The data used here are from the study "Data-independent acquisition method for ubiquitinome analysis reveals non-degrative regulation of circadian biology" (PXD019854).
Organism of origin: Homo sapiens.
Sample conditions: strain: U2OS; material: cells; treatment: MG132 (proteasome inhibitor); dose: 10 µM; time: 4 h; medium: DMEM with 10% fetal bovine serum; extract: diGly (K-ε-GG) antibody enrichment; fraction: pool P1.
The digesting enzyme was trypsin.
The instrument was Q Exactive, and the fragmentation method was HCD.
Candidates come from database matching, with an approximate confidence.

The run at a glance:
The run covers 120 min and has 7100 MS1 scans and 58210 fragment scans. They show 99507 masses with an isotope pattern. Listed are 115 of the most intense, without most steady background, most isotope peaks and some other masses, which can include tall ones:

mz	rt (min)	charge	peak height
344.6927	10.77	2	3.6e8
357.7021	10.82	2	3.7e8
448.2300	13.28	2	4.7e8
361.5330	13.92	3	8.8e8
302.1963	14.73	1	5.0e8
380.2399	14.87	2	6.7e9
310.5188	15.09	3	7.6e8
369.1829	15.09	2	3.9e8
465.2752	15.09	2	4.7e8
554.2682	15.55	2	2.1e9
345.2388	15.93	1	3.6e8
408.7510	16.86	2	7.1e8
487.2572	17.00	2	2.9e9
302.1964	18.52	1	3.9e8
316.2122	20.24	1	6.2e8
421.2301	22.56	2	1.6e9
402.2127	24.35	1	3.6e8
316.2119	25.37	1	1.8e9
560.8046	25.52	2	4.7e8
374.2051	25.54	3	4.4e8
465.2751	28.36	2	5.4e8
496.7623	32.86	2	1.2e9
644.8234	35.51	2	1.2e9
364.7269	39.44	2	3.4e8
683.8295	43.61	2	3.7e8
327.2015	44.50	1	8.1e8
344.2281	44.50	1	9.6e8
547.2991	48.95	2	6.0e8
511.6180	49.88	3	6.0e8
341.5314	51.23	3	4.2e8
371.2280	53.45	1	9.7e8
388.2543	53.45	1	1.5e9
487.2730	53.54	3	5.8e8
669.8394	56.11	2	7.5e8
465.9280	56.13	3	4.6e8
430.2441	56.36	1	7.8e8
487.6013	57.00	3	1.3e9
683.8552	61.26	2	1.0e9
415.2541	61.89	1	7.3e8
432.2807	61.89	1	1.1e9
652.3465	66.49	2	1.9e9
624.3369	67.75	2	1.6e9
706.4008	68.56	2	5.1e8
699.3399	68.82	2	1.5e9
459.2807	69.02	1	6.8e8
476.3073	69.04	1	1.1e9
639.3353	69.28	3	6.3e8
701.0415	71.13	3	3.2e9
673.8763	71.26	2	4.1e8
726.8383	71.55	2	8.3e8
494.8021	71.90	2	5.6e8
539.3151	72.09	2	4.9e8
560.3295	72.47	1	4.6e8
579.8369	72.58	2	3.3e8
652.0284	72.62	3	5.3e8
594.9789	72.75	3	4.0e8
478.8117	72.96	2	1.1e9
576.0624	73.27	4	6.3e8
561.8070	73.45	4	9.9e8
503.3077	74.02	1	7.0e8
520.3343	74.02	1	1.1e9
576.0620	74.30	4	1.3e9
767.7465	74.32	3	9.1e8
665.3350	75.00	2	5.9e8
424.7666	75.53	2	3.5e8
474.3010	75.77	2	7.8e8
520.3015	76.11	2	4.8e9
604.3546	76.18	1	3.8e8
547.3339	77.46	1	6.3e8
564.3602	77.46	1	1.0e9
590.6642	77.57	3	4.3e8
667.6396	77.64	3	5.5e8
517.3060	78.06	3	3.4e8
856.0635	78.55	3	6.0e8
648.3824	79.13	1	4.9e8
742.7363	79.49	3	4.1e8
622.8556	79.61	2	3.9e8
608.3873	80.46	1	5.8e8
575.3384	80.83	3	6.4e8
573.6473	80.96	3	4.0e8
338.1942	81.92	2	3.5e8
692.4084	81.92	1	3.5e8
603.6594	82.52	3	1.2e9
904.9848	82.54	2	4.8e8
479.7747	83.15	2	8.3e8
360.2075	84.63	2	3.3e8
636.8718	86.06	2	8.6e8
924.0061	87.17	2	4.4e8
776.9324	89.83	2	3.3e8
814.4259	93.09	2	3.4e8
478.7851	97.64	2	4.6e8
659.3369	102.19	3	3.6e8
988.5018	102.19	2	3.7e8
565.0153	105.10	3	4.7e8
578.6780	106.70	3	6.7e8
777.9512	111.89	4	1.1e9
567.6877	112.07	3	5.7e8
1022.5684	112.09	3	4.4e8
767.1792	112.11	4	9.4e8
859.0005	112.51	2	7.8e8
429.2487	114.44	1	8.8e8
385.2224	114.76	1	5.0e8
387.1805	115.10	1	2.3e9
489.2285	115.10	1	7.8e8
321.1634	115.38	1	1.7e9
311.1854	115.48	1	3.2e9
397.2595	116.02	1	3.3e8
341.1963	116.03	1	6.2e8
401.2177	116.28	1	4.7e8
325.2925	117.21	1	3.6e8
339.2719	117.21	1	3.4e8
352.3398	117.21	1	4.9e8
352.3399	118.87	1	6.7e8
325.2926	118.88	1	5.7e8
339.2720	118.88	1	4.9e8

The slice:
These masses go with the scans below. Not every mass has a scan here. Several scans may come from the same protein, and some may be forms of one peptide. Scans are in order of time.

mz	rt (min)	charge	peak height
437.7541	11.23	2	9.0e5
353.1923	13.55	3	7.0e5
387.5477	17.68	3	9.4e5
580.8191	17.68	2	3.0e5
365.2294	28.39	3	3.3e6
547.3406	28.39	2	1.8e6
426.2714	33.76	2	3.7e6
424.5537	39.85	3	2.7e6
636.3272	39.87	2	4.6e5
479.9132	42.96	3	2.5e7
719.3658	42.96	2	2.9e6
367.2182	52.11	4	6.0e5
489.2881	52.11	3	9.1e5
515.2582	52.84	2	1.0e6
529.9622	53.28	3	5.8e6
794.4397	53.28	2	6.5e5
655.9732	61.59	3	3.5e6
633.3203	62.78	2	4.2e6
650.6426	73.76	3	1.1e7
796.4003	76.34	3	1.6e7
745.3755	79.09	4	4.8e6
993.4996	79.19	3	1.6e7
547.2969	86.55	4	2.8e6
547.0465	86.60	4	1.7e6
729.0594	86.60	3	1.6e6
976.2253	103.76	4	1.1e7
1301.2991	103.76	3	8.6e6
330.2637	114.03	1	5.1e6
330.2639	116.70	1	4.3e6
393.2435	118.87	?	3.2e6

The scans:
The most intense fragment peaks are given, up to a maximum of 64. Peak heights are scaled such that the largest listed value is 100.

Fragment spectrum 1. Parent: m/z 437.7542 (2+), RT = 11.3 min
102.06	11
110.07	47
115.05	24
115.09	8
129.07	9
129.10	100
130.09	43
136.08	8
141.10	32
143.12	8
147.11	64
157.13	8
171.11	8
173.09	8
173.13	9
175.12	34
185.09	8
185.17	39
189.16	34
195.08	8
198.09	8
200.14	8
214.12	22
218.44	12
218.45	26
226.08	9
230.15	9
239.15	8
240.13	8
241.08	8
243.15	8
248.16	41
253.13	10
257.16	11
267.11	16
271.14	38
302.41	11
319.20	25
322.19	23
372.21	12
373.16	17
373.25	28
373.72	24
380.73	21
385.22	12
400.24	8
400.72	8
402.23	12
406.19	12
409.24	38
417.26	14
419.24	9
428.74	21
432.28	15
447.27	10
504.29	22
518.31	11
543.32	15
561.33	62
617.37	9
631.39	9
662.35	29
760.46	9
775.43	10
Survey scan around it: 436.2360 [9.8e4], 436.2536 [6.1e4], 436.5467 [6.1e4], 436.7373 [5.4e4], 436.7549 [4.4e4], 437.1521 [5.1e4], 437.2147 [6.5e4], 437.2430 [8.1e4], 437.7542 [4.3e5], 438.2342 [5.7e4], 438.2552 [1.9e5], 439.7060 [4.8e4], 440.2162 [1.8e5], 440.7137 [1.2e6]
Ion assignments: y1 +K at 147.11 | y2 +T at 248.16 | y3 +A at 319.20 | y4 +L at 432.28 | y5 +E at 561.33 | y6++ +K[GG] at 402.23 | y1-H2O at 129.10 | y1-NH3 at 130.09 | y2-H2O at 230.15 | y5-H2O at 543.32 | Imm-E at 102.06
First choice: AK[GG]ELATK
How sure: very high, 99%
Protein: Large ribosomal subunit protein eL8 (RPL7A, P62424)

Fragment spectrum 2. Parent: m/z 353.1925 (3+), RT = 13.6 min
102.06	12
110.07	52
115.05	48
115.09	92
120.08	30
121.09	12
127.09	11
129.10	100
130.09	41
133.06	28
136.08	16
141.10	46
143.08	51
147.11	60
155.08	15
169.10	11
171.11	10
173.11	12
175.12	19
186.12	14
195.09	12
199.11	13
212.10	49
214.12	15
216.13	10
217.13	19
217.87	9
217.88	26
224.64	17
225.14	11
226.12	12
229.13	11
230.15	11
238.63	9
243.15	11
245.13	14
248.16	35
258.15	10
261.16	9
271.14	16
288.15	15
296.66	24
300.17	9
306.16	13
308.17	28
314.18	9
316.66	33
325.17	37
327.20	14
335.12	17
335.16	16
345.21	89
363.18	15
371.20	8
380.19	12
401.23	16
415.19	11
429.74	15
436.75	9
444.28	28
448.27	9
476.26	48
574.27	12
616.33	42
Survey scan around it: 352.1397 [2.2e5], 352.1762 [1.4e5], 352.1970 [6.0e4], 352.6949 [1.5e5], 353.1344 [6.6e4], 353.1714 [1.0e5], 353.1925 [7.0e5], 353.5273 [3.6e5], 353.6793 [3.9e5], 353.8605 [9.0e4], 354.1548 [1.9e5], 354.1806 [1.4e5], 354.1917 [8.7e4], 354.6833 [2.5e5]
Ion assignments: y1 +K at 147.11 | y2 +T at 248.16 | y3 +P at 345.21 | y3++ at 173.11 | y4 +V at 444.28 | y6 +GD at 616.33 | y7++ +K[GG] at 429.74 | b2 +AA at 143.08 | y1-H2O at 129.10 | y1-NH3 at 130.09 | y2-H2O at 230.15 | y3-H2O at 327.20 | a2 at 115.09 | int. AGK[GG] at 371.20 | int. K[GG]GD at 415.19
First choice: AAGK[GG]GDVPTK
How sure: very high, 99%
Protein: Large ribosomal subunit protein eL8 (RPL7A, P62424)

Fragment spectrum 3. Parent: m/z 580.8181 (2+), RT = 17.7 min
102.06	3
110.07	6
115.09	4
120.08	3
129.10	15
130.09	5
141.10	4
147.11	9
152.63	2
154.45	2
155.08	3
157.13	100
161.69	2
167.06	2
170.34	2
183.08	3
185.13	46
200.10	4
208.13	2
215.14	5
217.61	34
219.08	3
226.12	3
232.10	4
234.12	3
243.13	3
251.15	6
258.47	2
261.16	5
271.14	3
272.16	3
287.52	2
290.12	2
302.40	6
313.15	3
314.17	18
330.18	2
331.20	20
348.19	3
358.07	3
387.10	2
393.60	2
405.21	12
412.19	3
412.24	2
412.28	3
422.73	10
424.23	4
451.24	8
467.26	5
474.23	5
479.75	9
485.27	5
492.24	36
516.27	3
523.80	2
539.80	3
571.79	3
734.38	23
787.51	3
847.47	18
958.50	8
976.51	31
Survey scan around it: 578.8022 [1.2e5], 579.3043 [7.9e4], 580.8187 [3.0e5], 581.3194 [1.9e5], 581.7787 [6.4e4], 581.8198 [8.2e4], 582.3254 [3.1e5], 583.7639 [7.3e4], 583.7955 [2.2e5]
Ion assignments: y1 +K at 147.11 | y2 +N at 261.16 | y3 +S at 348.19 | y4 +G at 405.21 | y5 +S at 492.24 | y6 +K[GG] at 734.38 | y7 +L at 847.47 | y7++ at 424.23 | y8 +E at 976.51 | b2 +AI at 185.13 | b3 +E at 314.17 | y1-H2O at 129.10 | y1-NH3 at 130.09 | y3-H2O at 330.18 | y5-H2O at 474.23 | y8-H2O at 958.50 | y8-H2O++ at 479.75 | a2 at 157.13 | int. IE-CO at 215.14 | int. IE at 243.13 | int. ELK[GG]-H2O at 467.26 | int. ELK[GG] at 485.27 | Imm-E at 102.06
First choice: AIELK[GG]SGSNK
How sure: very high, 99%
Protein: Phospholipase A-2-activating protein (PLAA, Q9Y263)

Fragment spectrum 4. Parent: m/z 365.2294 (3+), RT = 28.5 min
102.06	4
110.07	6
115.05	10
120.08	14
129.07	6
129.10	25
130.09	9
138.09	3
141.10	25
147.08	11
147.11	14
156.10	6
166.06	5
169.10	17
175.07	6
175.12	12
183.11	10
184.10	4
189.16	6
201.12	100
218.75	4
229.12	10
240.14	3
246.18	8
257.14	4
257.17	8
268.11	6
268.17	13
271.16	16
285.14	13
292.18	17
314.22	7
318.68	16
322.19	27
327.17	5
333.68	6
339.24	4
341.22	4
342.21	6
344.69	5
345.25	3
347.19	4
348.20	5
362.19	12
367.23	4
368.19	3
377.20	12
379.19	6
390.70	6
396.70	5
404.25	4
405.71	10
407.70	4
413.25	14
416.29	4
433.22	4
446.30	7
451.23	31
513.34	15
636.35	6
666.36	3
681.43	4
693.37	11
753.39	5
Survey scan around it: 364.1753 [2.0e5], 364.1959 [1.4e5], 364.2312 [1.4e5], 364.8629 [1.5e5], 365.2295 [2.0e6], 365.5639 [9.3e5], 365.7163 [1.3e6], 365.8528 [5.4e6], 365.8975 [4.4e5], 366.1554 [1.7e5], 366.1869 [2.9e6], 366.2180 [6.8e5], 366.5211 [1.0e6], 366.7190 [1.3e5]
Ion assignments: y1 +K at 147.11 | y2 +V at 246.18 | y3 +V at 345.25 | y4 +A at 416.29 | y5 +P at 513.34 | y5++ at 257.17 | y7 +PA at 681.43 | y7++ at 341.22 | b2 +K[GG]V at 342.21 | b3 +A at 413.25 | y1-H2O at 129.10 | y1-NH3 at 130.09 | a2 at 314.22
First choice: K[GG]VAPAPAVVK
How sure: high, 90%
Protein: Large ribosomal subunit protein eL8 (RPL7A, P62424)

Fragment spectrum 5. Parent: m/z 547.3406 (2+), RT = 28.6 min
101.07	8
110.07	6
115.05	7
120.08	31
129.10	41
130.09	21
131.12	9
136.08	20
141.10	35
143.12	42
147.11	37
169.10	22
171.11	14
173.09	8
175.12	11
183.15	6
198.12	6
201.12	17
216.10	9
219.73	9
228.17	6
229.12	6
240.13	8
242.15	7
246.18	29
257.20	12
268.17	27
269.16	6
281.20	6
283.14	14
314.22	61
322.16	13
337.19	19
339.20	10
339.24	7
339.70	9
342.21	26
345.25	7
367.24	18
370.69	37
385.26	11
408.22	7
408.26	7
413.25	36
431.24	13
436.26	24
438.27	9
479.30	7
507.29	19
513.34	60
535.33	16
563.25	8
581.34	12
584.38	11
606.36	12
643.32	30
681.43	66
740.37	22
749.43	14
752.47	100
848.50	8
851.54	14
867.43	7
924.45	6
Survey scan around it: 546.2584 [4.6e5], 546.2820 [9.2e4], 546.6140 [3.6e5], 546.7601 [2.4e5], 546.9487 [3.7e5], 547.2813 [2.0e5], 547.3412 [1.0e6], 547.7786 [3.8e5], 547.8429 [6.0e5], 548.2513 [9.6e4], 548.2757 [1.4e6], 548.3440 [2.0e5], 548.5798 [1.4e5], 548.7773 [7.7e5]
Same neutral mass as scan 4, in a different charge state and at about the same time. Recurring here: scan 4's b2, b3, y1, y2, y3, y5 and y7.
Ion assignments: y1 +K at 147.11 | y2 +V at 246.18 | y3 +V at 345.25 | y5 +PA at 513.34 | y6 +A at 584.38 | y7 +P at 681.43 | y8 +A at 752.47 | y9 +V at 851.54 | b2 +K[GG]V at 342.21 | b3 +A at 413.25 | b5 +PA at 581.34 | b6++ +P at 339.70 | b7 +A at 749.43 | b8 +V at 848.50 | y1-H2O at 129.10 | y1-NH3 at 130.09 | y2-H2O at 228.17 | a2 at 314.22 | a3 at 385.26 | int. AP-CO at 141.10 | int. VA-CO at 143.12 | int. AP at 169.10 | int. VA at 171.11 | int. APA at 240.13 | int. VAP at 268.17 | int. APAP at 337.19 | int. VAPA at 339.20 | int. PAVV at 367.24 | int. PAPAV at 436.26 | int. PAPAVV at 535.33
First choice: K[GG]VAPAPAVVK
How sure: very high, 99%
Protein: Large ribosomal subunit protein eL8 (RPL7A, P62424)

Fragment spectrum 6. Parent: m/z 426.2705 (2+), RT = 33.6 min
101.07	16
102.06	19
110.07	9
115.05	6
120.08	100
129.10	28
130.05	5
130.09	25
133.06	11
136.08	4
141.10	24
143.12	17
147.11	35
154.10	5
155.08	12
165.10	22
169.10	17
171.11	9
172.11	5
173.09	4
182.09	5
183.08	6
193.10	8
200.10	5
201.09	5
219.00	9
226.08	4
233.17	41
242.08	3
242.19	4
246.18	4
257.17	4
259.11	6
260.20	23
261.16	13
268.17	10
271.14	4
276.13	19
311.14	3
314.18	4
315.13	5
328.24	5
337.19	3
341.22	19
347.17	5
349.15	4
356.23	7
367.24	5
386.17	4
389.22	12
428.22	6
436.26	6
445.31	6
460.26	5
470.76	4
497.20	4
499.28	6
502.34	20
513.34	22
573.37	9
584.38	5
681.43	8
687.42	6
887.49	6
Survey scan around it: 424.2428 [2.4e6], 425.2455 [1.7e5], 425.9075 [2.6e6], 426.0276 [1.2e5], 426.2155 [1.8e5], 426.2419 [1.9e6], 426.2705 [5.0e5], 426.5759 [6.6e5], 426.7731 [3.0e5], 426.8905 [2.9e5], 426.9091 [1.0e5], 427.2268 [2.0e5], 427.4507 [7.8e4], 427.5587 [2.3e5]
Against scan 4, the neutral mass is about 242.14 Da lighter. The peaks in common include scan 4's y1, y2, y5, y5++, y7 and y7++. Shifted by that mass: scan 4's b3 to 171.11 (b2 here).
Ion assignments: y1 +K at 147.11 | y2 +V at 246.18 | y5 +PAV at 513.34 | y5++ at 257.17 | y6 +A at 584.38 | y7 +P at 681.43 | y7++ at 341.22 | b2 +VA at 171.11 | b3 +P at 268.17 | b5 +AP at 436.26 | y1-H2O at 129.10 | y1-NH3 at 130.09 | b8-H2O at 687.42 | a2 at 143.12 | int. APAP at 337.19 | int. PAVV at 367.24
First choice: VAPAPAVVK
How sure: very high, 99%
Protein: Large ribosomal subunit protein eL8 (RPL7A, P62424)

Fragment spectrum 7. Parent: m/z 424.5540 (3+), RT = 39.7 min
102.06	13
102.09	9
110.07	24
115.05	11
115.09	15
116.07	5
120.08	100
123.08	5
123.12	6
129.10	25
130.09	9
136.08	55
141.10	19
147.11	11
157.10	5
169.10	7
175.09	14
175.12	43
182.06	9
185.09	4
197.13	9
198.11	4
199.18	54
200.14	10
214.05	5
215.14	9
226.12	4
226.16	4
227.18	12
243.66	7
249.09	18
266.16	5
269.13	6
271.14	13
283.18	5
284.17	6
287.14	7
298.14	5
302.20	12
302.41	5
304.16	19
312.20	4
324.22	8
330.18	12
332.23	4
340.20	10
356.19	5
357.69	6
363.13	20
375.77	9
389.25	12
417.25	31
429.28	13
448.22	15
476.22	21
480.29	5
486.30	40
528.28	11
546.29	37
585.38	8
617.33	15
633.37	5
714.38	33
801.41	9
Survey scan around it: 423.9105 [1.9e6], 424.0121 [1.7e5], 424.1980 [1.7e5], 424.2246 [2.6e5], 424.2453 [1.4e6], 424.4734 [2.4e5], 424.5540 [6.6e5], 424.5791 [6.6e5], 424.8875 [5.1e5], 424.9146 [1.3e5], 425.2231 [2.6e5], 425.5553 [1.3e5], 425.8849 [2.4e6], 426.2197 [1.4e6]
Ion assignments: y1 +K at 147.11 | y2 +K[GG] at 389.25 | y3 +P at 486.30 | y3++ at 243.66 | y4 +F at 633.37 | b2 +TM[Oxidation] at 249.09 | b3 +N at 363.13 | b4 +I at 476.22 | y1-H2O at 129.10 | y1-NH3 at 130.09 | b2-CH4SO at 185.09 | a4 at 448.22 | Imm-F at 120.08 | Imm-Y at 136.08
First choice: TM[Oxidation]NIYFPK[GG]K
How sure: very high, 99%
Protein: Phospholipase A-2-activating protein (PLAA, Q9Y263)

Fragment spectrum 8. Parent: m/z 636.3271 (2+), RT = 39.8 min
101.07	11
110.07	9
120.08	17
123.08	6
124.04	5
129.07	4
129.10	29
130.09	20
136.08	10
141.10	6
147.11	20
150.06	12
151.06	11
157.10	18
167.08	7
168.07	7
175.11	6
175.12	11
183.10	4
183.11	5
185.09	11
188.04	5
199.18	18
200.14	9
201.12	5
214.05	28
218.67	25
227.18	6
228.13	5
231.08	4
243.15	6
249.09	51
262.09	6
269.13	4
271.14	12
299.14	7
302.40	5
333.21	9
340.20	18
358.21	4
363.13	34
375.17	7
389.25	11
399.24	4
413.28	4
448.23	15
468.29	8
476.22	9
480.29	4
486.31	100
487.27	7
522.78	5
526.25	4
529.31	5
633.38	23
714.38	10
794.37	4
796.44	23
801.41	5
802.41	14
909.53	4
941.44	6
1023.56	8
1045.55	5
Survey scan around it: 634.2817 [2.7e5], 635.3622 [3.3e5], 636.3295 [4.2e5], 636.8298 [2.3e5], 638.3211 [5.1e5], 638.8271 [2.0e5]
The same neutral mass as scan 7, at another charge and at about the same time. The peaks in common include that scan's b2, b3, b4, y1, y2, y3 and y4.
Ion assignments: y1 +K at 147.11 | y2 +K[GG] at 389.25 | y3 +P at 486.31 | y4 +F at 633.38 | y5 +Y at 796.44 | y6 +I at 909.53 | y7 +N at 1023.56 | b2 +TM[Oxidation] at 249.09 | b3 +N at 363.13 | b4 +I at 476.22 | y1-H2O at 129.10 | y1-NH3 at 130.09 | y3-H2O at 468.29 | b2-CH4SO at 185.09 | b2-H2O at 231.08 | b3-CH4SO at 299.14 | a4 at 448.23 | int. NI-CO at 200.14 | int. NI at 228.13 | int. M[Oxidation]N at 262.09 | int. PK[GG] at 340.20 | int. M[Oxidation]NI at 375.17 | int. FPK[GG] at 487.27 | Imm-F at 120.08 | Imm-Y at 136.08
First choice: TM[Oxidation]NIYFPK[GG]K
How sure: very high, 99%
Protein: Phospholipase A-2-activating protein (PLAA, Q9Y263)

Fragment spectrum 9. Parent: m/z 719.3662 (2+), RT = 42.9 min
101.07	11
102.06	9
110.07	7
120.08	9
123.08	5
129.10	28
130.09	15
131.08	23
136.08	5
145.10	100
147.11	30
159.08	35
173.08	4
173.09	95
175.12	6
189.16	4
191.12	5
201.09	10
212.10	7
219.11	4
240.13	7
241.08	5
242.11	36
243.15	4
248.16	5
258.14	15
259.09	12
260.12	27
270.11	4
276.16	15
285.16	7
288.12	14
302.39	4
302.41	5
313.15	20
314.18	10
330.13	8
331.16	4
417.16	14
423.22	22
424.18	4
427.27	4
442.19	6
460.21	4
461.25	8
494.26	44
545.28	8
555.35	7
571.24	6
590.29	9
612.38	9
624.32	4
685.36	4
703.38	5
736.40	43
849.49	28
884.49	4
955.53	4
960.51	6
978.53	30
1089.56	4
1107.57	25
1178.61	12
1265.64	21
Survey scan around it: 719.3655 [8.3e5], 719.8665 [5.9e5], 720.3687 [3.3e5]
Ion assignments: y1 +K at 147.11 | y2 +E at 276.16 | y3 +F at 423.22 | y4 +A at 494.26 | y5 +K[GG] at 736.40 | y6 +I at 849.49 | y7 +E at 978.53 | y8 +E at 1107.57 | y9 +A at 1178.61 | y10 +S at 1265.64 | b2 +TA at 173.09 | b3 +S at 260.12 | b4 +A at 331.16 | b5 +E at 460.21 | y1-H2O at 129.10 | y1-NH3 at 130.09 | y2-H2O at 258.14 | y7-H2O at 960.51 | y8-H2O at 1089.56 | y8-H2O++ at 545.28 | y10-H2O++ at 624.32 | b3-H2O at 242.11 | b4-H2O at 313.15 | b5-H2O at 442.19 | b6-H2O at 571.24 | a2 at 145.10 | int. AS-CO at 131.08 | int. AS at 159.08 | int. AF-CO at 191.12 | int. AE at 201.09 | int. AF at 219.11 | int. EE-H2O at 241.08 | int. EE at 259.09 | int. SAE-H2O at 270.11 | int. SAE at 288.12 | int. K[GG]A at 314.18 | int. AEE at 330.13 | int. SAEE at 417.16 | int. IK[GG]A at 427.27 | int. K[GG]AF at 461.25 | int. K[GG]AFE at 590.29 | Imm-E at 102.06 | Imm-F at 120.08
First choice: TASAEEIK[GG]AFEK
How sure: very high, 99%
Protein: Phospholipase A-2-activating protein (PLAA, Q9Y263)

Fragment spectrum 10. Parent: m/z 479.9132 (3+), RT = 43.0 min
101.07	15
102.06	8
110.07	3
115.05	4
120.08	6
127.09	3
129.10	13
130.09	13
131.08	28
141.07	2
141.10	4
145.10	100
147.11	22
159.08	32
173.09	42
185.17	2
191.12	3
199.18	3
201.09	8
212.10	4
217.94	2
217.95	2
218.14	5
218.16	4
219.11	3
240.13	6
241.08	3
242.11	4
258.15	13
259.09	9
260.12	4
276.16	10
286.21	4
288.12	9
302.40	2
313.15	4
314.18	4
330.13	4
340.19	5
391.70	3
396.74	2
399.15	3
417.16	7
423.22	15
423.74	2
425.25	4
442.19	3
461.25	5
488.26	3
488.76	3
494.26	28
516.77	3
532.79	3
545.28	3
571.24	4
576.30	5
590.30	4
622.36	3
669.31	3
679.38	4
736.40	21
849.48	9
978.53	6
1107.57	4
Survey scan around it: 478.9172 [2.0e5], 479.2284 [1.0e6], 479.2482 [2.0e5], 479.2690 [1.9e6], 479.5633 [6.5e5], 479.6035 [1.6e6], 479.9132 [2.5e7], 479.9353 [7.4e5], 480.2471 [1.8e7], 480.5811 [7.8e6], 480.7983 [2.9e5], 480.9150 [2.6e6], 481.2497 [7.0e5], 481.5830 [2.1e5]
Same neutral mass as scan 9, at another charge and at about the same time. Recurring here: that scan's y1, y2, y3, y4, y5, y6, y7 and y8.
Ion assignments: y1 +K at 147.11 | y2 +E at 276.16 | y3 +F at 423.22 | y4 +A at 494.26 | y5 +K[GG] at 736.40 | y6 +I at 849.48 | y6++ at 425.25 | y7 +E at 978.53 | y8 +E at 1107.57 | b2 +TA at 173.09 | b3 +S at 260.12 | y1-H2O at 129.10 | y1-NH3 at 130.09 | y2-H2O at 258.15 | y8-H2O++ at 545.28 | b3-H2O at 242.11 | b4-H2O at 313.15 | b5-H2O at 442.19 | b6-H2O at 571.24 | a2 at 145.10 | int. AS-CO at 131.08 | int. AS-H2O at 141.07 | int. AS at 159.08 | int. AF-CO at 191.12 | int. AE at 201.09 | int. AF at 219.11 | int. EE-H2O at 241.08 | int. EE at 259.09 | int. SAE at 288.12 | int. K[GG]A at 314.18 | int. AEE at 330.13 | int. SAEE at 417.16 | int. K[GG]AF at 461.25 | int. K[GG]AFE at 590.30 | Imm-E at 102.06 | Imm-F at 120.08
First choice: TASAEEIK[GG]AFEK
How sure: very high, 99%
Protein: Phospholipase A-2-activating protein (PLAA, Q9Y263)

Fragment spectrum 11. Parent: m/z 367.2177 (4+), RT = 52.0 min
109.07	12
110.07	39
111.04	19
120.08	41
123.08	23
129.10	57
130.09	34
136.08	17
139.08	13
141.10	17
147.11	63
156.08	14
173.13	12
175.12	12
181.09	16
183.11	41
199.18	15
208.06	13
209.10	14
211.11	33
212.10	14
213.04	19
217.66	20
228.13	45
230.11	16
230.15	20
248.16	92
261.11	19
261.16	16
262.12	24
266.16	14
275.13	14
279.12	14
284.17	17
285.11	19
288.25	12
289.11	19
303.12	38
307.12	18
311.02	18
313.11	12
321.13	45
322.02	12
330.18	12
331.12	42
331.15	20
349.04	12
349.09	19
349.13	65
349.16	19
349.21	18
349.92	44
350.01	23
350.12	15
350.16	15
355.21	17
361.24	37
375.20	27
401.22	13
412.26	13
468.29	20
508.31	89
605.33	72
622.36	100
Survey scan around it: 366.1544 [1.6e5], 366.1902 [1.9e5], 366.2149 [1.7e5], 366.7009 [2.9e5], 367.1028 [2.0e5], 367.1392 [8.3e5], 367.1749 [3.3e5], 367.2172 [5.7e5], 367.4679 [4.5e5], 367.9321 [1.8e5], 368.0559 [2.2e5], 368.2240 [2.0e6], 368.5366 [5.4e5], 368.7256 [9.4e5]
Ion assignments: y1 +K at 147.11 | y2 +H at 284.17 | y3 +A at 355.21 | y4 +L at 468.29 | y6++ +LK[GG] at 412.26 | b2 +QT at 230.11 | y1-H2O at 129.10 | y1-NH3 at 130.09 | y2-H2O at 266.16 | b2-H2O at 212.10 | Imm-H at 110.07
First choice: QTATQLLK[GG]LAHK
How sure: high, 90%
Protein: Large ribosomal subunit protein eL8 (RPL7A, P62424)

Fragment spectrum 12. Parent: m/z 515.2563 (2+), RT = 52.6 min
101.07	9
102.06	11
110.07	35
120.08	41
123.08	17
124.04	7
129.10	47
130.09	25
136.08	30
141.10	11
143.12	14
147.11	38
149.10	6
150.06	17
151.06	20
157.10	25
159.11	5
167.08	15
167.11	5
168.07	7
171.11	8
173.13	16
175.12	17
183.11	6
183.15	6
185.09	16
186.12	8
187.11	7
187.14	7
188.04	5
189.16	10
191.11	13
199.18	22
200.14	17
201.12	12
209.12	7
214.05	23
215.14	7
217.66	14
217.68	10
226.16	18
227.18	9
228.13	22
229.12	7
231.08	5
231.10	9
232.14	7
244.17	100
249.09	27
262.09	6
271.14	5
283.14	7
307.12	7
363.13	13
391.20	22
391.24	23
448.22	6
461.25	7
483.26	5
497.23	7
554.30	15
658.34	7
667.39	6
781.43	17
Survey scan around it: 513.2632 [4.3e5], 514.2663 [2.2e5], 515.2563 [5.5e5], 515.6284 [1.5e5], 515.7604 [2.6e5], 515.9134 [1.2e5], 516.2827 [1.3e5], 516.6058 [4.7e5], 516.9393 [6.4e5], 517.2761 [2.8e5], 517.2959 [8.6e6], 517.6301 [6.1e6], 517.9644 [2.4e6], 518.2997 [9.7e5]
Relative to scan 8, the neutral mass is about 242.14 Da lighter. Shared peaks include scan 8's b2, b3 and y1. Moved by the same mass: that scan's y3 to 244.17 (y2 here), y4 to 391.24 (y3 here), y5 to 554.30 (y4 here), y6 to 667.39 (y5 here), y7 to 781.43 (y6 here).
Ion assignments: y1 +K at 147.11 | y2 +P at 244.17 | y3 +F at 391.24 | y4 +Y at 554.30 | y5 +I at 667.39 | y6 +N at 781.43 | b2 +TM[Oxidation] at 249.09 | b3 +N at 363.13 | y1-H2O at 129.10 | y1-NH3 at 130.09 | y2-H2O at 226.16 | b2-CH4SO at 185.09 | b2-H2O at 231.08 | parent-CH4SO++ at 483.26 | int. NIY at 391.20 | Imm-F at 120.08 | Imm-Y at 136.08
First choice: TM[Oxidation]NIYFPK
How sure: very high, 99%
Protein: Phospholipase A-2-activating protein (PLAA, Q9Y263)

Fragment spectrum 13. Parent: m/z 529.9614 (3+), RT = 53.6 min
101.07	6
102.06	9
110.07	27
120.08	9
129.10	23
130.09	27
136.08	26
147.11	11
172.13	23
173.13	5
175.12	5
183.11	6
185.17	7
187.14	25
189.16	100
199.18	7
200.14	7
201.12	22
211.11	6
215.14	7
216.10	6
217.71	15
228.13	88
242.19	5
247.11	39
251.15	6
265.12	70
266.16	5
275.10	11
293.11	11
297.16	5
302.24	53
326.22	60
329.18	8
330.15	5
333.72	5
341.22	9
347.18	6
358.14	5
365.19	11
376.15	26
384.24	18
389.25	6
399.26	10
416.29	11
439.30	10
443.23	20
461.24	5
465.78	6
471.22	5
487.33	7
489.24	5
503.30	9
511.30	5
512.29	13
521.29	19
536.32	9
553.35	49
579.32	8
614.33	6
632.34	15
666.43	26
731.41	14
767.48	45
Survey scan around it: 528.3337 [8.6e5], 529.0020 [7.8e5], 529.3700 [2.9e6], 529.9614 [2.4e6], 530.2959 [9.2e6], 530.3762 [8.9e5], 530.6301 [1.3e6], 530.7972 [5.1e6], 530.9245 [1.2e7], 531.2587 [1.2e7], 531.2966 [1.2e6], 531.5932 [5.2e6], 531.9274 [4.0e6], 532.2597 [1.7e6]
Ion assignments: y1 +K at 147.11 | y2 +K[GG] at 389.25 | y3 +N at 503.30 | y4 +E at 632.34 | y5 +V at 731.41 | b3 +AGV at 228.13 | b5 +NT at 443.23 | y1-H2O at 129.10 | y1-NH3 at 130.09 | y4-H2O at 614.33 | a2 at 101.07 | a3 at 200.14 | Imm-E at 102.06
First choice: AGVNTVTTLVENK[GG]K
How sure: very high, 98%
Protein: Large ribosomal subunit protein eL8 (RPL7A, P62424)

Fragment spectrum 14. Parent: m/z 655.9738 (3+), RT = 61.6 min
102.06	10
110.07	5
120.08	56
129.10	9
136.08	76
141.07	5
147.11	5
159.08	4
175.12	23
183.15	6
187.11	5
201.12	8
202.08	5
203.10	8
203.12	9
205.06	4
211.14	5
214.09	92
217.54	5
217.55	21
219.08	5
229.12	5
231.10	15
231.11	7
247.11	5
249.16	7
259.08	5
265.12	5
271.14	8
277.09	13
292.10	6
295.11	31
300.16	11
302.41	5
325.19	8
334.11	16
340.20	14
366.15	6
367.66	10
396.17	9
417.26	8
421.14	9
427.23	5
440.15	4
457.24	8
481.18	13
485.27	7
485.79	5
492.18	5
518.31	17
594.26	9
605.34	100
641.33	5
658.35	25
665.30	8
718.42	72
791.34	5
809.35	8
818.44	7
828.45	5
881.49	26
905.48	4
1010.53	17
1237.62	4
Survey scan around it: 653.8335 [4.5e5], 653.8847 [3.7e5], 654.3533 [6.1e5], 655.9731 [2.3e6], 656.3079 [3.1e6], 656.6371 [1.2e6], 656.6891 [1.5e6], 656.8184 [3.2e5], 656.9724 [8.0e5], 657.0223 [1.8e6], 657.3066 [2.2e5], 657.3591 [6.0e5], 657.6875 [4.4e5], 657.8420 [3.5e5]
Ion assignments: y1 +R at 175.12 | y2 +K[GG] at 417.26 | y3 +T at 518.31 | y4 +S at 605.34 | y5 +L at 718.42 | y6 +Y at 881.49 | y7 +E at 1010.53 | b2 +FM[Oxidation] at 295.11 | b3 +A at 366.15 | b4 +D at 481.18 | b5 +I at 594.26 | b6 +A at 665.30 | b8 +SG at 809.35 | y10-CH4SO at 1237.62 | b2-CH4SO at 231.11 | b8-H2O at 791.34 | int. AS-H2O at 141.07 | int. AS at 159.08 | int. LS at 201.12 | int. GM[Oxidation] at 205.06 | int. M[Oxidation]A at 219.08 | int. DI at 229.12 | int. M[Oxidation]E-H2O at 259.08 | int. M[Oxidation]E at 277.09 | int. SGM[Oxidation] at 292.10 | int. ADI at 300.16 | int. M[Oxidation]AD at 334.11 | int. SGM[Oxidation]E at 421.14 | int. M[Oxidation]EY at 440.15 | Imm-E at 102.06 | Imm-F at 120.08 | Imm-Y at 136.08
First choice: FM[Oxidation]ADIASGM[Oxidation]EYLSTK[GG]R
How sure: very high, 99%
Protein: Tyrosine-protein kinase receptor UFO (AXL, P30530)

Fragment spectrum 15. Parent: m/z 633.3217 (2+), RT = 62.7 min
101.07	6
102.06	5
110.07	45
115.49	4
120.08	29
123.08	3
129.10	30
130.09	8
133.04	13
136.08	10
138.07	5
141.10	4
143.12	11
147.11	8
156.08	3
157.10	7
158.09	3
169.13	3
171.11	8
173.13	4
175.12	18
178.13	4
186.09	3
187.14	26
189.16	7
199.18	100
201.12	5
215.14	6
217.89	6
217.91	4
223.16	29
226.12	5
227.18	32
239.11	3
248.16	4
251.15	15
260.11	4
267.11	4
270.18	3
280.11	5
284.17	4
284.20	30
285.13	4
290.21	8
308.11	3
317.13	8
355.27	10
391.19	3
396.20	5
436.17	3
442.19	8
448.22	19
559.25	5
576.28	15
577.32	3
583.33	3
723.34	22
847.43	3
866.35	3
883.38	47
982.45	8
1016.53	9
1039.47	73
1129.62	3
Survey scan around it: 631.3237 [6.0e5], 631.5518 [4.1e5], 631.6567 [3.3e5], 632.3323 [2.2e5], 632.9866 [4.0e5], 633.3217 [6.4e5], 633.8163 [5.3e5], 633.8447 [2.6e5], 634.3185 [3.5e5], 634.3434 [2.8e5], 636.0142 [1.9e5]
Ion assignments: y1 +R at 175.12 | y3 +SE at 391.19 | y4 +G at 448.22 | y5 +Q at 576.28 | y6 +F at 723.34 | y7 +C[Carbamidomethyl] at 883.38 | y7++ at 442.19 | y8 +V at 982.45 | y9 +G at 1039.47 | b2 +LI at 227.18 | b3 +G at 284.20 | y1-NH3 at 158.09 | y5-NH3 at 559.25 | y7-NH3 at 866.35 | a2 at 199.18 | int. GV-CO at 129.10 | int. IG-CO at 143.12 | int. GV at 157.10 | int. IG at 171.11 | int. QG at 186.09 | int. VC[Carbamidomethyl] at 260.11 | int. IGV at 270.18 | int. C[Carbamidomethyl]F-CO at 280.11 | int. C[Carbamidomethyl]F at 308.11 | int. GVC[Carbamidomethyl] at 317.13 | int. C[Carbamidomethyl]FQ at 436.17 | Imm-Q at 101.07 | Imm-E at 102.06 | Imm-F at 120.08 | Imm-C(cam) at 133.04
First choice: LIGVC[Carbamidomethyl]FQGSER
How sure: very high, 99%
Protein: Tyrosine-protein kinase receptor UFO (AXL, P30530)

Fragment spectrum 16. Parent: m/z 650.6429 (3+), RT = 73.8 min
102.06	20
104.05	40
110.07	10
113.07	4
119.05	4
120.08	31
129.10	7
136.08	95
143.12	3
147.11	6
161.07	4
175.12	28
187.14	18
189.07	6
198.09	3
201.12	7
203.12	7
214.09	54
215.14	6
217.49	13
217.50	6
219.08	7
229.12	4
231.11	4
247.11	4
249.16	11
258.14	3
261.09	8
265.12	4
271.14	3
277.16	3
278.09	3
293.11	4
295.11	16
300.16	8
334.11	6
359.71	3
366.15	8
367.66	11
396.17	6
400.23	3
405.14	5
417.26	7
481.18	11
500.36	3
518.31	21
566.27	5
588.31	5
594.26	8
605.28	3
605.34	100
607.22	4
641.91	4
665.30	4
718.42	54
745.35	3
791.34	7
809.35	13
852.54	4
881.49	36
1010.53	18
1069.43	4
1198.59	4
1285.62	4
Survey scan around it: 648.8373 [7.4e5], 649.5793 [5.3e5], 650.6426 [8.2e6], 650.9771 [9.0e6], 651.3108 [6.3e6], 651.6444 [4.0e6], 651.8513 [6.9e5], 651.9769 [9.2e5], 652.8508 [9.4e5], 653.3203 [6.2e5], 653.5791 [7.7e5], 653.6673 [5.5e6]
Compared with scan 14, this peptide measures about 15.99 Da lighter. Shared peaks include scan 14's b8, y1, y2, y3, y4, y5, y6 and y7.
Ion assignments: y1 +R at 175.12 | y2 +K[GG] at 417.26 | y3 +T at 518.31 | y4 +S at 605.34 | y5 +L at 718.42 | y5++ at 359.71 | y6 +Y at 881.49 | y7 +E at 1010.53 | y9 +GM at 1198.59 | y10 +S at 1285.62 | b2 +FM[Oxidation] at 295.11 | b3 +A at 366.15 | b4 +D at 481.18 | b5 +I at 594.26 | b6 +A at 665.30 | b8 +SG at 809.35 | b10 +ME at 1069.43 | y2-NH3 at 400.23 | y4-NH3 at 588.31 | b2-CH4SO at 231.11 | b8-CH4SO at 745.35 | b8-H2O at 791.34 | a5 at 566.27 | int. GM-CO at 161.07 | int. GM at 189.07 | int. LS at 201.12 | int. M[Oxidation]A at 219.08 | int. DI at 229.12 | int. YL-CO at 249.16 | int. ME at 261.09 | int. EY-CO at 265.12 | int. YL at 277.16 | int. EY at 293.11 | int. ADI at 300.16 | int. M[Oxidation]AD at 334.11 | int. SGME at 405.14 | Imm-E at 102.06 | Imm-M at 104.05 | Imm-F at 120.08 | Imm-Y at 136.08
First choice: FM[Oxidation]ADIASGMEYLSTK[GG]R
How sure: very high, 99%
Protein: Tyrosine-protein kinase receptor UFO (AXL, P30530)

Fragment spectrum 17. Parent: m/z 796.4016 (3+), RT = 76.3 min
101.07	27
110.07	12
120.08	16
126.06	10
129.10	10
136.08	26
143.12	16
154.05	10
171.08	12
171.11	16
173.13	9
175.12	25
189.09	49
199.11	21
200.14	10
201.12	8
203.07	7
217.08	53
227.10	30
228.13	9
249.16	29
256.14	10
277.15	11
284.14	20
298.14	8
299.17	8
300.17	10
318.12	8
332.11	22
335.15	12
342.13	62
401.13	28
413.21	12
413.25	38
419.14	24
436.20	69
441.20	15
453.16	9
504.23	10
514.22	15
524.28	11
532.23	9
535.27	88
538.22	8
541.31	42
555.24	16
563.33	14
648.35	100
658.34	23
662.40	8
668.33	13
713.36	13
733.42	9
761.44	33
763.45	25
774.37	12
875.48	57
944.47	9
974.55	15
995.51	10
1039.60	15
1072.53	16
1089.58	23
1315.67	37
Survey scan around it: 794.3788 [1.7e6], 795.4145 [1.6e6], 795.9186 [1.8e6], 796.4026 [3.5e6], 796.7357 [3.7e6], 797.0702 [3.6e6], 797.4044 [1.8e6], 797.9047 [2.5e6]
Ion assignments: y1 +R at 175.12 | y2 +C[Carbamidomethyl] at 335.15 | y3 +T at 436.20 | y4 +V at 535.27 | y5 +L at 648.35 | y6 +L at 761.44 | y7 +N at 875.48 | y8 +V at 974.55 | y9 +D at 1089.58 | y11 +PE at 1315.67 | y11++ at 658.34 | b2 +SE at 217.08 | b3 +D at 332.11 | b4 +S at 419.14 | b5 +I at 532.23 | b6 +K[GG] at 774.37 | b8 +GL at 944.47 | b9 +Q at 1072.53 | y2-NH3 at 318.12 | y12-H2O++ at 713.36 | b4-H2O at 401.13 | b5-H2O at 514.22 | a2 at 189.09 | a5 at 504.23 | int. GL-CO at 143.12 | int. GL at 171.11 | int. SI-CO at 173.13 | int. PE-CO at 199.11 | int. NL-CO at 200.14 | int. SI at 201.12 | int. DS at 203.07 | int. PE at 227.10 | int. NL at 228.13 | int. GLQ at 299.17 | int. K[GG]G at 300.17 | int. PED at 342.13 | int. IK[GG]G at 413.25 | int. PEDV at 441.20 | int. K[GG]GLQ at 541.31 | int. PEDVN at 555.24 | int. PEDVNL at 668.33 | Imm-Q at 101.07
First choice: SEDSIK[GG]GLQPEDVNLLVTC[Carbamidomethyl]R
How sure: very high, 99%
Protein: Sodium/myo-inositol cotransporter (SLC5A3, P53794)

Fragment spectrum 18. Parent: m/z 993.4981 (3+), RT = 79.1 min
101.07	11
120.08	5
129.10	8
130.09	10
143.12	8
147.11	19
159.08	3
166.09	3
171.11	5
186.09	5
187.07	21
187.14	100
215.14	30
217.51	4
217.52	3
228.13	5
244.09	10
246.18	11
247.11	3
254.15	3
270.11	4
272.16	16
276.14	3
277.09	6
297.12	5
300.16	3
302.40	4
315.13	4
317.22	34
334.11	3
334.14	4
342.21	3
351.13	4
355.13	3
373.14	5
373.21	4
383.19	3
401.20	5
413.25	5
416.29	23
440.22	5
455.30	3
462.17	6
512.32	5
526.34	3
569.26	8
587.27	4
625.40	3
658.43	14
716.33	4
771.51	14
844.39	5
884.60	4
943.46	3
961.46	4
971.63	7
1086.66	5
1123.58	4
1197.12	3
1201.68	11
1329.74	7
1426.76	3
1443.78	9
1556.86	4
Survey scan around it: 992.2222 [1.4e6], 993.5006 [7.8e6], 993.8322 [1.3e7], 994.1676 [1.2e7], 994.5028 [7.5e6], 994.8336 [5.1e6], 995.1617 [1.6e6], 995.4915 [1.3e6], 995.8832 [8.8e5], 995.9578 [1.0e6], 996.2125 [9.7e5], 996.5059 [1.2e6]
Ion assignments: y1 +K at 147.11 | y2 +V at 246.18 | y3 +A at 317.22 | y4 +V at 416.29 | y5 +K[GG] at 658.43 | y6 +L at 771.51 | y7 +I at 884.60 | y8 +S at 971.63 | y9 +D at 1086.66 | y10 +D at 1201.68 | y11 +Q at 1329.74 | y12 +N at 1443.78 | y13 +L at 1556.86 | b2 +TL at 215.14 | b3 +G at 272.16 | b4 +E at 401.20 | b6 +GE at 587.27 | b10 at 961.46 | y1-H2O at 129.10 | y1-NH3 at 130.09 | y12-NH3 at 1426.76 | b3-H2O at 254.15 | b4-H2O at 383.19 | b5-H2O at 440.22 | b6-H2O at 569.26 | b7-H2O at 716.33 | b9-H2O at 844.39 | b10-H2O at 943.46 | a2 at 187.14 | a4 at 373.21 | int. LG-CO at 143.12 | int. GE-CO at 159.08 | int. LG at 171.11 | int. GQ at 186.09 | int. GE at 187.07 | int. LN at 228.13 | int. QD at 244.09 | int. VM[Oxidation] at 247.11 | int. FGA at 276.14 | int. M[Oxidation]E at 277.09 | int. EGQ-H2O at 297.12 | int. LGE at 300.16 | int. EGQ at 315.13 | int. M[Oxidation]EG at 334.11 | int. GEF at 334.14 | int. K[GG]V at 342.21 | int. GEGE at 373.14 | int. K[GG]VA at 413.25 | int. LK[GG]V at 455.30 | int. M[Oxidation]EGQ at 462.17 | int. K[GG]VAV at 512.32 | int. LK[GG]VA at 526.34 | Imm-Q at 101.07 | Imm-F at 120.08
First choice: TLGEGEFGAVM[Oxidation]EGQLNQDDSILK[GG]VAVK
How sure: very high, 99%
Protein: Tyrosine-protein kinase receptor UFO (AXL, P30530)

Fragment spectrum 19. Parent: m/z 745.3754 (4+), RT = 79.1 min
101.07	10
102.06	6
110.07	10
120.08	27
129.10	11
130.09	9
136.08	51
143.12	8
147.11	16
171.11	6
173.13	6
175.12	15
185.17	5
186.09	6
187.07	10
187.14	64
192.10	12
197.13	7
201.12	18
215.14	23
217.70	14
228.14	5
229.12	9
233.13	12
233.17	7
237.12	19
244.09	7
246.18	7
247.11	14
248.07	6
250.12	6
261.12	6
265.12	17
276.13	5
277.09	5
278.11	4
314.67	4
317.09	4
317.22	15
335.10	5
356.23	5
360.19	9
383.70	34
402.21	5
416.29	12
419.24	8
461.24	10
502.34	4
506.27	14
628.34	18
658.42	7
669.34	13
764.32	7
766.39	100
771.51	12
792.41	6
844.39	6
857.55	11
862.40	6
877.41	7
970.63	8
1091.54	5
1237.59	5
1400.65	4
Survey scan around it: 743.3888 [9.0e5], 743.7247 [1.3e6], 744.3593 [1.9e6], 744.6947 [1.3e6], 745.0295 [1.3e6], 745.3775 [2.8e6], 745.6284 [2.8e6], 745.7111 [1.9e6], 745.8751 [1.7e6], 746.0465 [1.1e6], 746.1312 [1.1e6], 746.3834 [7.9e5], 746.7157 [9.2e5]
Same neutral mass as scan 18, at another charge and at about the same time. Shared peaks include that scan's b2, y1, y2, y3, y4, y5 and y6.
Ion assignments: y1 +K at 147.11 | y2 +V at 246.18 | y3 +A at 317.22 | y4 +V at 416.29 | y5 +K[GG] at 658.42 | y6 +L at 771.51 | b2 +TL at 215.14 | b9 at 862.40 | y1-H2O at 129.10 | y1-NH3 at 130.09 | b2-H2O at 197.13 | b9-H2O at 844.39 | a2 at 187.14 | int. GAV at 228.14 | int. GEG at 244.09 | int. FGA at 276.13 | Imm-Q at 101.07 | Imm-E at 102.06 | Imm-F at 120.08
First choice: TLGEGEFGAVM[Oxidation]EGQLNQDDSILK[GG]VAVK
How sure: high, 90%
Protein: Tyrosine-protein kinase receptor UFO (AXL, P30530)

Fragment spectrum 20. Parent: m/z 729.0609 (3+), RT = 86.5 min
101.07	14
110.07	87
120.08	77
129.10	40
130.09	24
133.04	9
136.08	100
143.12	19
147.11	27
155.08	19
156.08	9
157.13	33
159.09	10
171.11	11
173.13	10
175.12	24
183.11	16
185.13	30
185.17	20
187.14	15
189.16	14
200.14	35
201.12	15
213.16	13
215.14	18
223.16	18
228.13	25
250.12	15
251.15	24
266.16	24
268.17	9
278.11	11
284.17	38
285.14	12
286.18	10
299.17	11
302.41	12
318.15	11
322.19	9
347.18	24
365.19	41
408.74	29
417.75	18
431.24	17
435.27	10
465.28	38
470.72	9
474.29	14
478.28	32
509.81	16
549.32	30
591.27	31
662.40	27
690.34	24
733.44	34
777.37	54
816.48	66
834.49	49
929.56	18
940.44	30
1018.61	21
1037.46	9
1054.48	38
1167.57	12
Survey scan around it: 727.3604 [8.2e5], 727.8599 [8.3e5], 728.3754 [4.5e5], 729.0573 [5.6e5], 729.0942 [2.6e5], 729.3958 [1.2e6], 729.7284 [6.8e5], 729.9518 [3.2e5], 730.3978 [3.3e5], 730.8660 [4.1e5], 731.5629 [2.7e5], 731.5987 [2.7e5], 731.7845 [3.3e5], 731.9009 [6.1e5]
Ion assignments: y1 +K at 147.11 | y2 +H at 284.17 | y3 +F at 431.24 | y4 +C[Carbamidomethyl] at 591.27 | y5 +V at 690.34 | y6 +S at 777.37 | y7 +Y at 940.44 | y7++ at 470.72 | y8 +N at 1054.48 | y9 +L at 1167.57 | b2 +NI at 228.13 | b3 +H at 365.19 | b4 +I at 478.28 | b5 +A at 549.32 | b6 +L at 662.40 | b7 +A at 733.44 | b8 +T at 834.49 | b8++ at 417.75 | b9++ +L at 474.29 | b10 +A at 1018.61 | b10++ at 509.81 | y1-H2O at 129.10 | y1-NH3 at 130.09 | y2-H2O at 266.16 | y8-NH3 at 1037.46 | b3-H2O at 347.18 | b8-H2O at 816.48 | b8-H2O++ at 408.74 | b9-H2O at 929.56 | b9-H2O++ at 465.28 | a2 at 200.14 | int. IA-CO at 157.13 | int. IA at 185.13 | int. TL-CO at 187.14 | int. TL at 215.14 | int. IH-CO at 223.16 | int. NY-CO at 250.12 | int. IH at 251.15 | int. LAT-H2O at 268.17 | int. NY at 278.11 | int. FH at 285.14 | int. LAT at 286.18 | int. ALN at 299.17 | int. HIA at 322.19 | int. IHIA at 435.27 | Imm-H at 110.07 | Imm-F at 120.08 | Imm-C(cam) at 133.04 | Imm-Y at 136.08
First choice: NIHIALATLALNYSVC[Carbamidomethyl]FHK
How sure: very high, 99%
Protein: Phospholipase A-2-activating protein (PLAA, Q9Y263)

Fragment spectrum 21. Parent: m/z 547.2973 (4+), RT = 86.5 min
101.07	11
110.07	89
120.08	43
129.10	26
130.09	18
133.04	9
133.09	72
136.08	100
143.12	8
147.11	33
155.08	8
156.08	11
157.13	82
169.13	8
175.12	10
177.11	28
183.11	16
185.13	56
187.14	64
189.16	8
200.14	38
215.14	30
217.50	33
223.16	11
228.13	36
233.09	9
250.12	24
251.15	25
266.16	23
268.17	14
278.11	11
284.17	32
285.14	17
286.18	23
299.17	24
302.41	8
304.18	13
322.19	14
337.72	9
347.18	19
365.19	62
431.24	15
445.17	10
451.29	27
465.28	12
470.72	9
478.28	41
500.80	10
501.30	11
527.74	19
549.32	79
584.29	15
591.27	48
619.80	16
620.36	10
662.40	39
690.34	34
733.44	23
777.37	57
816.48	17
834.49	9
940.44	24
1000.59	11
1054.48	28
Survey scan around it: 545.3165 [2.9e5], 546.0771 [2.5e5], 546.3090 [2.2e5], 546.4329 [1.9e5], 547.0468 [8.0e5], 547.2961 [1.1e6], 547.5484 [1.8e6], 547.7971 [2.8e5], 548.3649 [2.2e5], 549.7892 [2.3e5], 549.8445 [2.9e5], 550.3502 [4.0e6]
Ion assignments: y1 +K at 147.11 | y2 +H at 284.17 | y3 +F at 431.24 | y4 +C[Carbamidomethyl] at 591.27 | y5 +V at 690.34 | y6 +S at 777.37 | y7 +Y at 940.44 | y7++ at 470.72 | y8 +N at 1054.48 | y8++ at 527.74 | y9++ +L at 584.29 | y10++ +A at 619.80 | b2 +NI at 228.13 | b3 +H at 365.19 | b4 +I at 478.28 | b5 +A at 549.32 | b6 +L at 662.40 | b7 +A at 733.44 | b8 +T at 834.49 | y1-H2O at 129.10 | y1-NH3 at 130.09 | y2-H2O at 266.16 | b3-H2O at 347.18 | b8-H2O at 816.48 | b9-H2O++ at 465.28 | b10-H2O at 1000.59 | b10-H2O++ at 500.80 | a2 at 200.14 | int. IA-CO at 157.13 | int. IA at 185.13 | int. TL-CO at 187.14 | int. TL at 215.14 | int. IH-CO at 223.16 | int. NY-CO at 250.12 | int. IH at 251.15 | int. LAT-H2O at 268.17 | int. NY at 278.11 | int. FH at 285.14 | int. LAT at 286.18 | int. ALN at 299.17 | int. HIA at 322.19 | int. C[Carbamidomethyl]FH at 445.17 | Imm-H at 110.07 | Imm-F at 120.08 | Imm-C(cam) at 133.04 | Imm-Y at 136.08 | b10-H2O++ isotope at 501.30
First choice: NIHIALATLALNYSVC[Carbamidomethyl]FHK isolated at M+1
How sure: very high, 99%
Protein: Phospholipase A-2-activating protein (PLAA, Q9Y263)

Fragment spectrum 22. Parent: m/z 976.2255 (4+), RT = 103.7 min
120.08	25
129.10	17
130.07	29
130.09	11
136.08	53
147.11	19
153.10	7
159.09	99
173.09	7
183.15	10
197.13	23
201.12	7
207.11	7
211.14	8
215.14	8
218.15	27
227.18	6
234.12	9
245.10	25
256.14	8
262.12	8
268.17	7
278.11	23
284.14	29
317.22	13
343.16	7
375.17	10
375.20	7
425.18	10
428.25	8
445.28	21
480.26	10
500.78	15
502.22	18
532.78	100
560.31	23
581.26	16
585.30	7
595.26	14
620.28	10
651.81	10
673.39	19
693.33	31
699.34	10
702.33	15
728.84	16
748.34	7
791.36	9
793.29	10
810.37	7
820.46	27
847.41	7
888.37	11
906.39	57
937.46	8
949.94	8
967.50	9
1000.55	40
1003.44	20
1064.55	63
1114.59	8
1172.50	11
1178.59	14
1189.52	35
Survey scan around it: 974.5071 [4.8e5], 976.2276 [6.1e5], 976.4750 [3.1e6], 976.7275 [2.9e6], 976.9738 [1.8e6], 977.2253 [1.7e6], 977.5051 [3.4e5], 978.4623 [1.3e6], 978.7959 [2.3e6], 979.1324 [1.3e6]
Ion assignments: y1 +K at 147.11 | y2 +A at 218.15 | y3 +V at 317.22 | y4 +Q at 445.28 | y5 +D at 560.31 | y6 +L at 673.39 | y7 +F at 820.46 | y8 +M[Oxidation] at 967.50 | y9 +P at 1064.55 | y9++ at 532.78 | y10 +N at 1178.59 | b2 +LP at 211.14 | b7 at 791.36 | b8 +D at 906.39 | b9 +P at 1003.44 | b10 +W at 1189.52 | y1-H2O at 129.10 | y1-NH3 at 130.09 | y2-NH3 at 201.12 | y4-NH3 at 428.25 | y9-CH4SO at 1000.55 | y9-CH4SO++ at 500.78 | y10-CH4SO at 1114.59 | y15-NH3++ at 937.46 | b8-H2O at 888.37 | b10-NH3 at 1172.50 | a2 at 183.15 | int. TA at 173.09 | int. LT-H2O at 197.13 | int. LT at 215.14 | int. NF-CO at 234.12 | int. PM[Oxidation] at 245.10 | int. PW-CO at 256.14 | int. NF at 262.12 | int. YN at 278.11 | int. PW at 284.14 | int. NDL at 343.16 | int. PYN at 375.17 | int. NFL at 375.20 | int. YNF at 425.18 | int. K[GG]NDL at 585.30 | int. PM[Oxidation]FLD at 620.28 | int. PM[Oxidation]FLDQ at 748.34 | Imm-F at 120.08 | Imm-Y at 136.08 | Imm-W at 159.09
First choice: LPYNTSDDPWLTAYNFLQK[GG]NDLNPM[Oxidation]FLDQVAK
How sure: high, 90%
Protein: Phospholipase A-2-activating protein (PLAA, Q9Y263)

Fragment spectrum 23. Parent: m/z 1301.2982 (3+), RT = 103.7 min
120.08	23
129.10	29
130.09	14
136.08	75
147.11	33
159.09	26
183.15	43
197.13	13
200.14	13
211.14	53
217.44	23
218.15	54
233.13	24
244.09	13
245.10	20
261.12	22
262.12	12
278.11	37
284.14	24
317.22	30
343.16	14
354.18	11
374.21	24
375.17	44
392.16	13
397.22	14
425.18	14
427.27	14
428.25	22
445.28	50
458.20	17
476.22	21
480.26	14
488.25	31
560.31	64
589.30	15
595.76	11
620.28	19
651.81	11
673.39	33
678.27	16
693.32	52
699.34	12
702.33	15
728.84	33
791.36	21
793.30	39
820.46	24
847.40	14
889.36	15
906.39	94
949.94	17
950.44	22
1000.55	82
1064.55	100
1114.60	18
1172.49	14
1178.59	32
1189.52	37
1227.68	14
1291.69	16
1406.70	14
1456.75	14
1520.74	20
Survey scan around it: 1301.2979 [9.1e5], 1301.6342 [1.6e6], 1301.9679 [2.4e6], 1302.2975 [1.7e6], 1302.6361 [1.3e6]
The same neutral mass as scan 22, at another charge and at about the same time. Shared peaks include scan 22's y2, y3, y4, y5, y6, y7, y9 and y10.
Ion assignments: y1 +K at 147.11 | y2 +A at 218.15 | y3 +V at 317.22 | y4 +Q at 445.28 | y5 +D at 560.31 | y6 +L at 673.39 | y7 +F at 820.46 | y9 +PM[Oxidation] at 1064.55 | y10 +N at 1178.59 | y11 +L at 1291.69 | y12 +D at 1406.70 | y13 +N at 1520.74 | b2 +LP at 211.14 | b3 +Y at 374.21 | b4 +N at 488.25 | b5 +T at 589.30 | b7 +SD at 791.36 | b8 +D at 906.39 | b10 +PW at 1189.52 | y1-H2O at 129.10 | y1-NH3 at 130.09 | y2-H2O at 200.14 | y4-H2O at 427.27 | y4-NH3 at 428.25 | y9-CH4SO at 1000.55 | y10-CH4SO at 1114.60 | y11-CH4SO at 1227.68 | y13-CH4SO at 1456.75 | b8-NH3 at 889.36 | b10-NH3 at 1172.49 | a2 at 183.15 | int. PY-CO at 233.13 | int. DQ at 244.09 | int. PM[Oxidation] at 245.10 | int. PY at 261.12 | int. NF at 262.12 | int. YN at 278.11 | int. PW at 284.14 | int. NDL at 343.16 | int. PYN at 375.17 | int. PM[Oxidation]F at 392.16 | int. PWL at 397.22 | int. YNF at 425.18 | int. PYNT at 476.22 | int. PM[Oxidation]FLD at 620.28 | int. PYNTSD at 678.27 | Imm-F at 120.08 | Imm-Y at 136.08 | Imm-W at 159.09
First choice: LPYNTSDDPWLTAYNFLQK[GG]NDLNPM[Oxidation]FLDQVAK
How sure: very high, 99%
Protein: Phospholipase A-2-activating protein (PLAA, Q9Y263)

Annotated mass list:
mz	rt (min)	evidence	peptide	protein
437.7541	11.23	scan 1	AK[GG]ELATK	RPL7A
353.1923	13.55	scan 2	AAGK[GG]GDVPTK	RPL7A
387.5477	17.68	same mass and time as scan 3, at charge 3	AIELK[GG]SGSNK	PLAA
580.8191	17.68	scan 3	AIELK[GG]SGSNK	PLAA
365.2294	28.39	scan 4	K[GG]VAPAPAVVK	RPL7A
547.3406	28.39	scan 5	K[GG]VAPAPAVVK	RPL7A
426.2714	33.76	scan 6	VAPAPAVVK	RPL7A
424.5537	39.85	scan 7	TM[Oxidation]NIYFPK[GG]K	PLAA
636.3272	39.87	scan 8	TM[Oxidation]NIYFPK[GG]K	PLAA
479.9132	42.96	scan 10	TASAEEIK[GG]AFEK	PLAA
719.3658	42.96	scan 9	TASAEEIK[GG]AFEK	PLAA
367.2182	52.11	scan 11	QTATQLLK[GG]LAHK	RPL7A
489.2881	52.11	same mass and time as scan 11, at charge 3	QTATQLLK[GG]LAHK	RPL7A
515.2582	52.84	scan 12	TM[Oxidation]NIYFPK	PLAA
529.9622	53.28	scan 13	AGVNTVTTLVENK[GG]K	RPL7A
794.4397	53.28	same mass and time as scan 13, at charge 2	AGVNTVTTLVENK[GG]K	RPL7A
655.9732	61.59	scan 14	FM[Oxidation]ADIASGM[Oxidation]EYLSTK[GG]R	AXL
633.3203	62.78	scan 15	LIGVC[Carbamidomethyl]FQGSER	AXL
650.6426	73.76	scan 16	FM[Oxidation]ADIASGMEYLSTK[GG]R	AXL
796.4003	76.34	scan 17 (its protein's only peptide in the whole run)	SEDSIK[GG]GLQPEDVNLLVTC[Carbamidomethyl]R	SLC5A3 (rests on one peptide)
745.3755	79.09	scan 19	TLGEGEFGAVM[Oxidation]EGQLNQDDSILK[GG]VAVK	AXL
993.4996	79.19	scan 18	TLGEGEFGAVM[Oxidation]EGQLNQDDSILK[GG]VAVK	AXL
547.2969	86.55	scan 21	NIHIALATLALNYSVC[Carbamidomethyl]FHK isolated at M+1	PLAA
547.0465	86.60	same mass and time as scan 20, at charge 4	NIHIALATLALNYSVC[Carbamidomethyl]FHK	PLAA
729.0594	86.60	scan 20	NIHIALATLALNYSVC[Carbamidomethyl]FHK	PLAA
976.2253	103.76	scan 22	LPYNTSDDPWLTAYNFLQK[GG]NDLNPM[Oxidation]FLDQVAK	PLAA
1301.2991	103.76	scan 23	LPYNTSDDPWLTAYNFLQK[GG]NDLNPM[Oxidation]FLDQVAK	PLAA
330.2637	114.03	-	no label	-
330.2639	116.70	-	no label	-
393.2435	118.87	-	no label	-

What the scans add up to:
- Scans 1, 2, 4, 5, 6, 11 and 13: 6 peptides of Large ribosomal subunit protein eL8 (RPL7A, P62424). These scans cover residues 11-20, 90-101, 122-131, 138-151 and 258-264 of its 266 residues.
- Scans 3, 7, 8, 9, 10, 12, 20, 21, 22 and 23: 6 peptides of Phospholipase A-2-activating protein (PLAA, Q9Y263). These scans cover residues 304-315, 418-449, 530-538 and 687-715 of its 795 residues.
- Scans 14, 15, 16, 18 and 19: 3 peptides of Tyrosine-protein kinase receptor UFO (AXL, P30530). These scans cover residues 541-567, 600-610 and 652-667 of its 894 residues.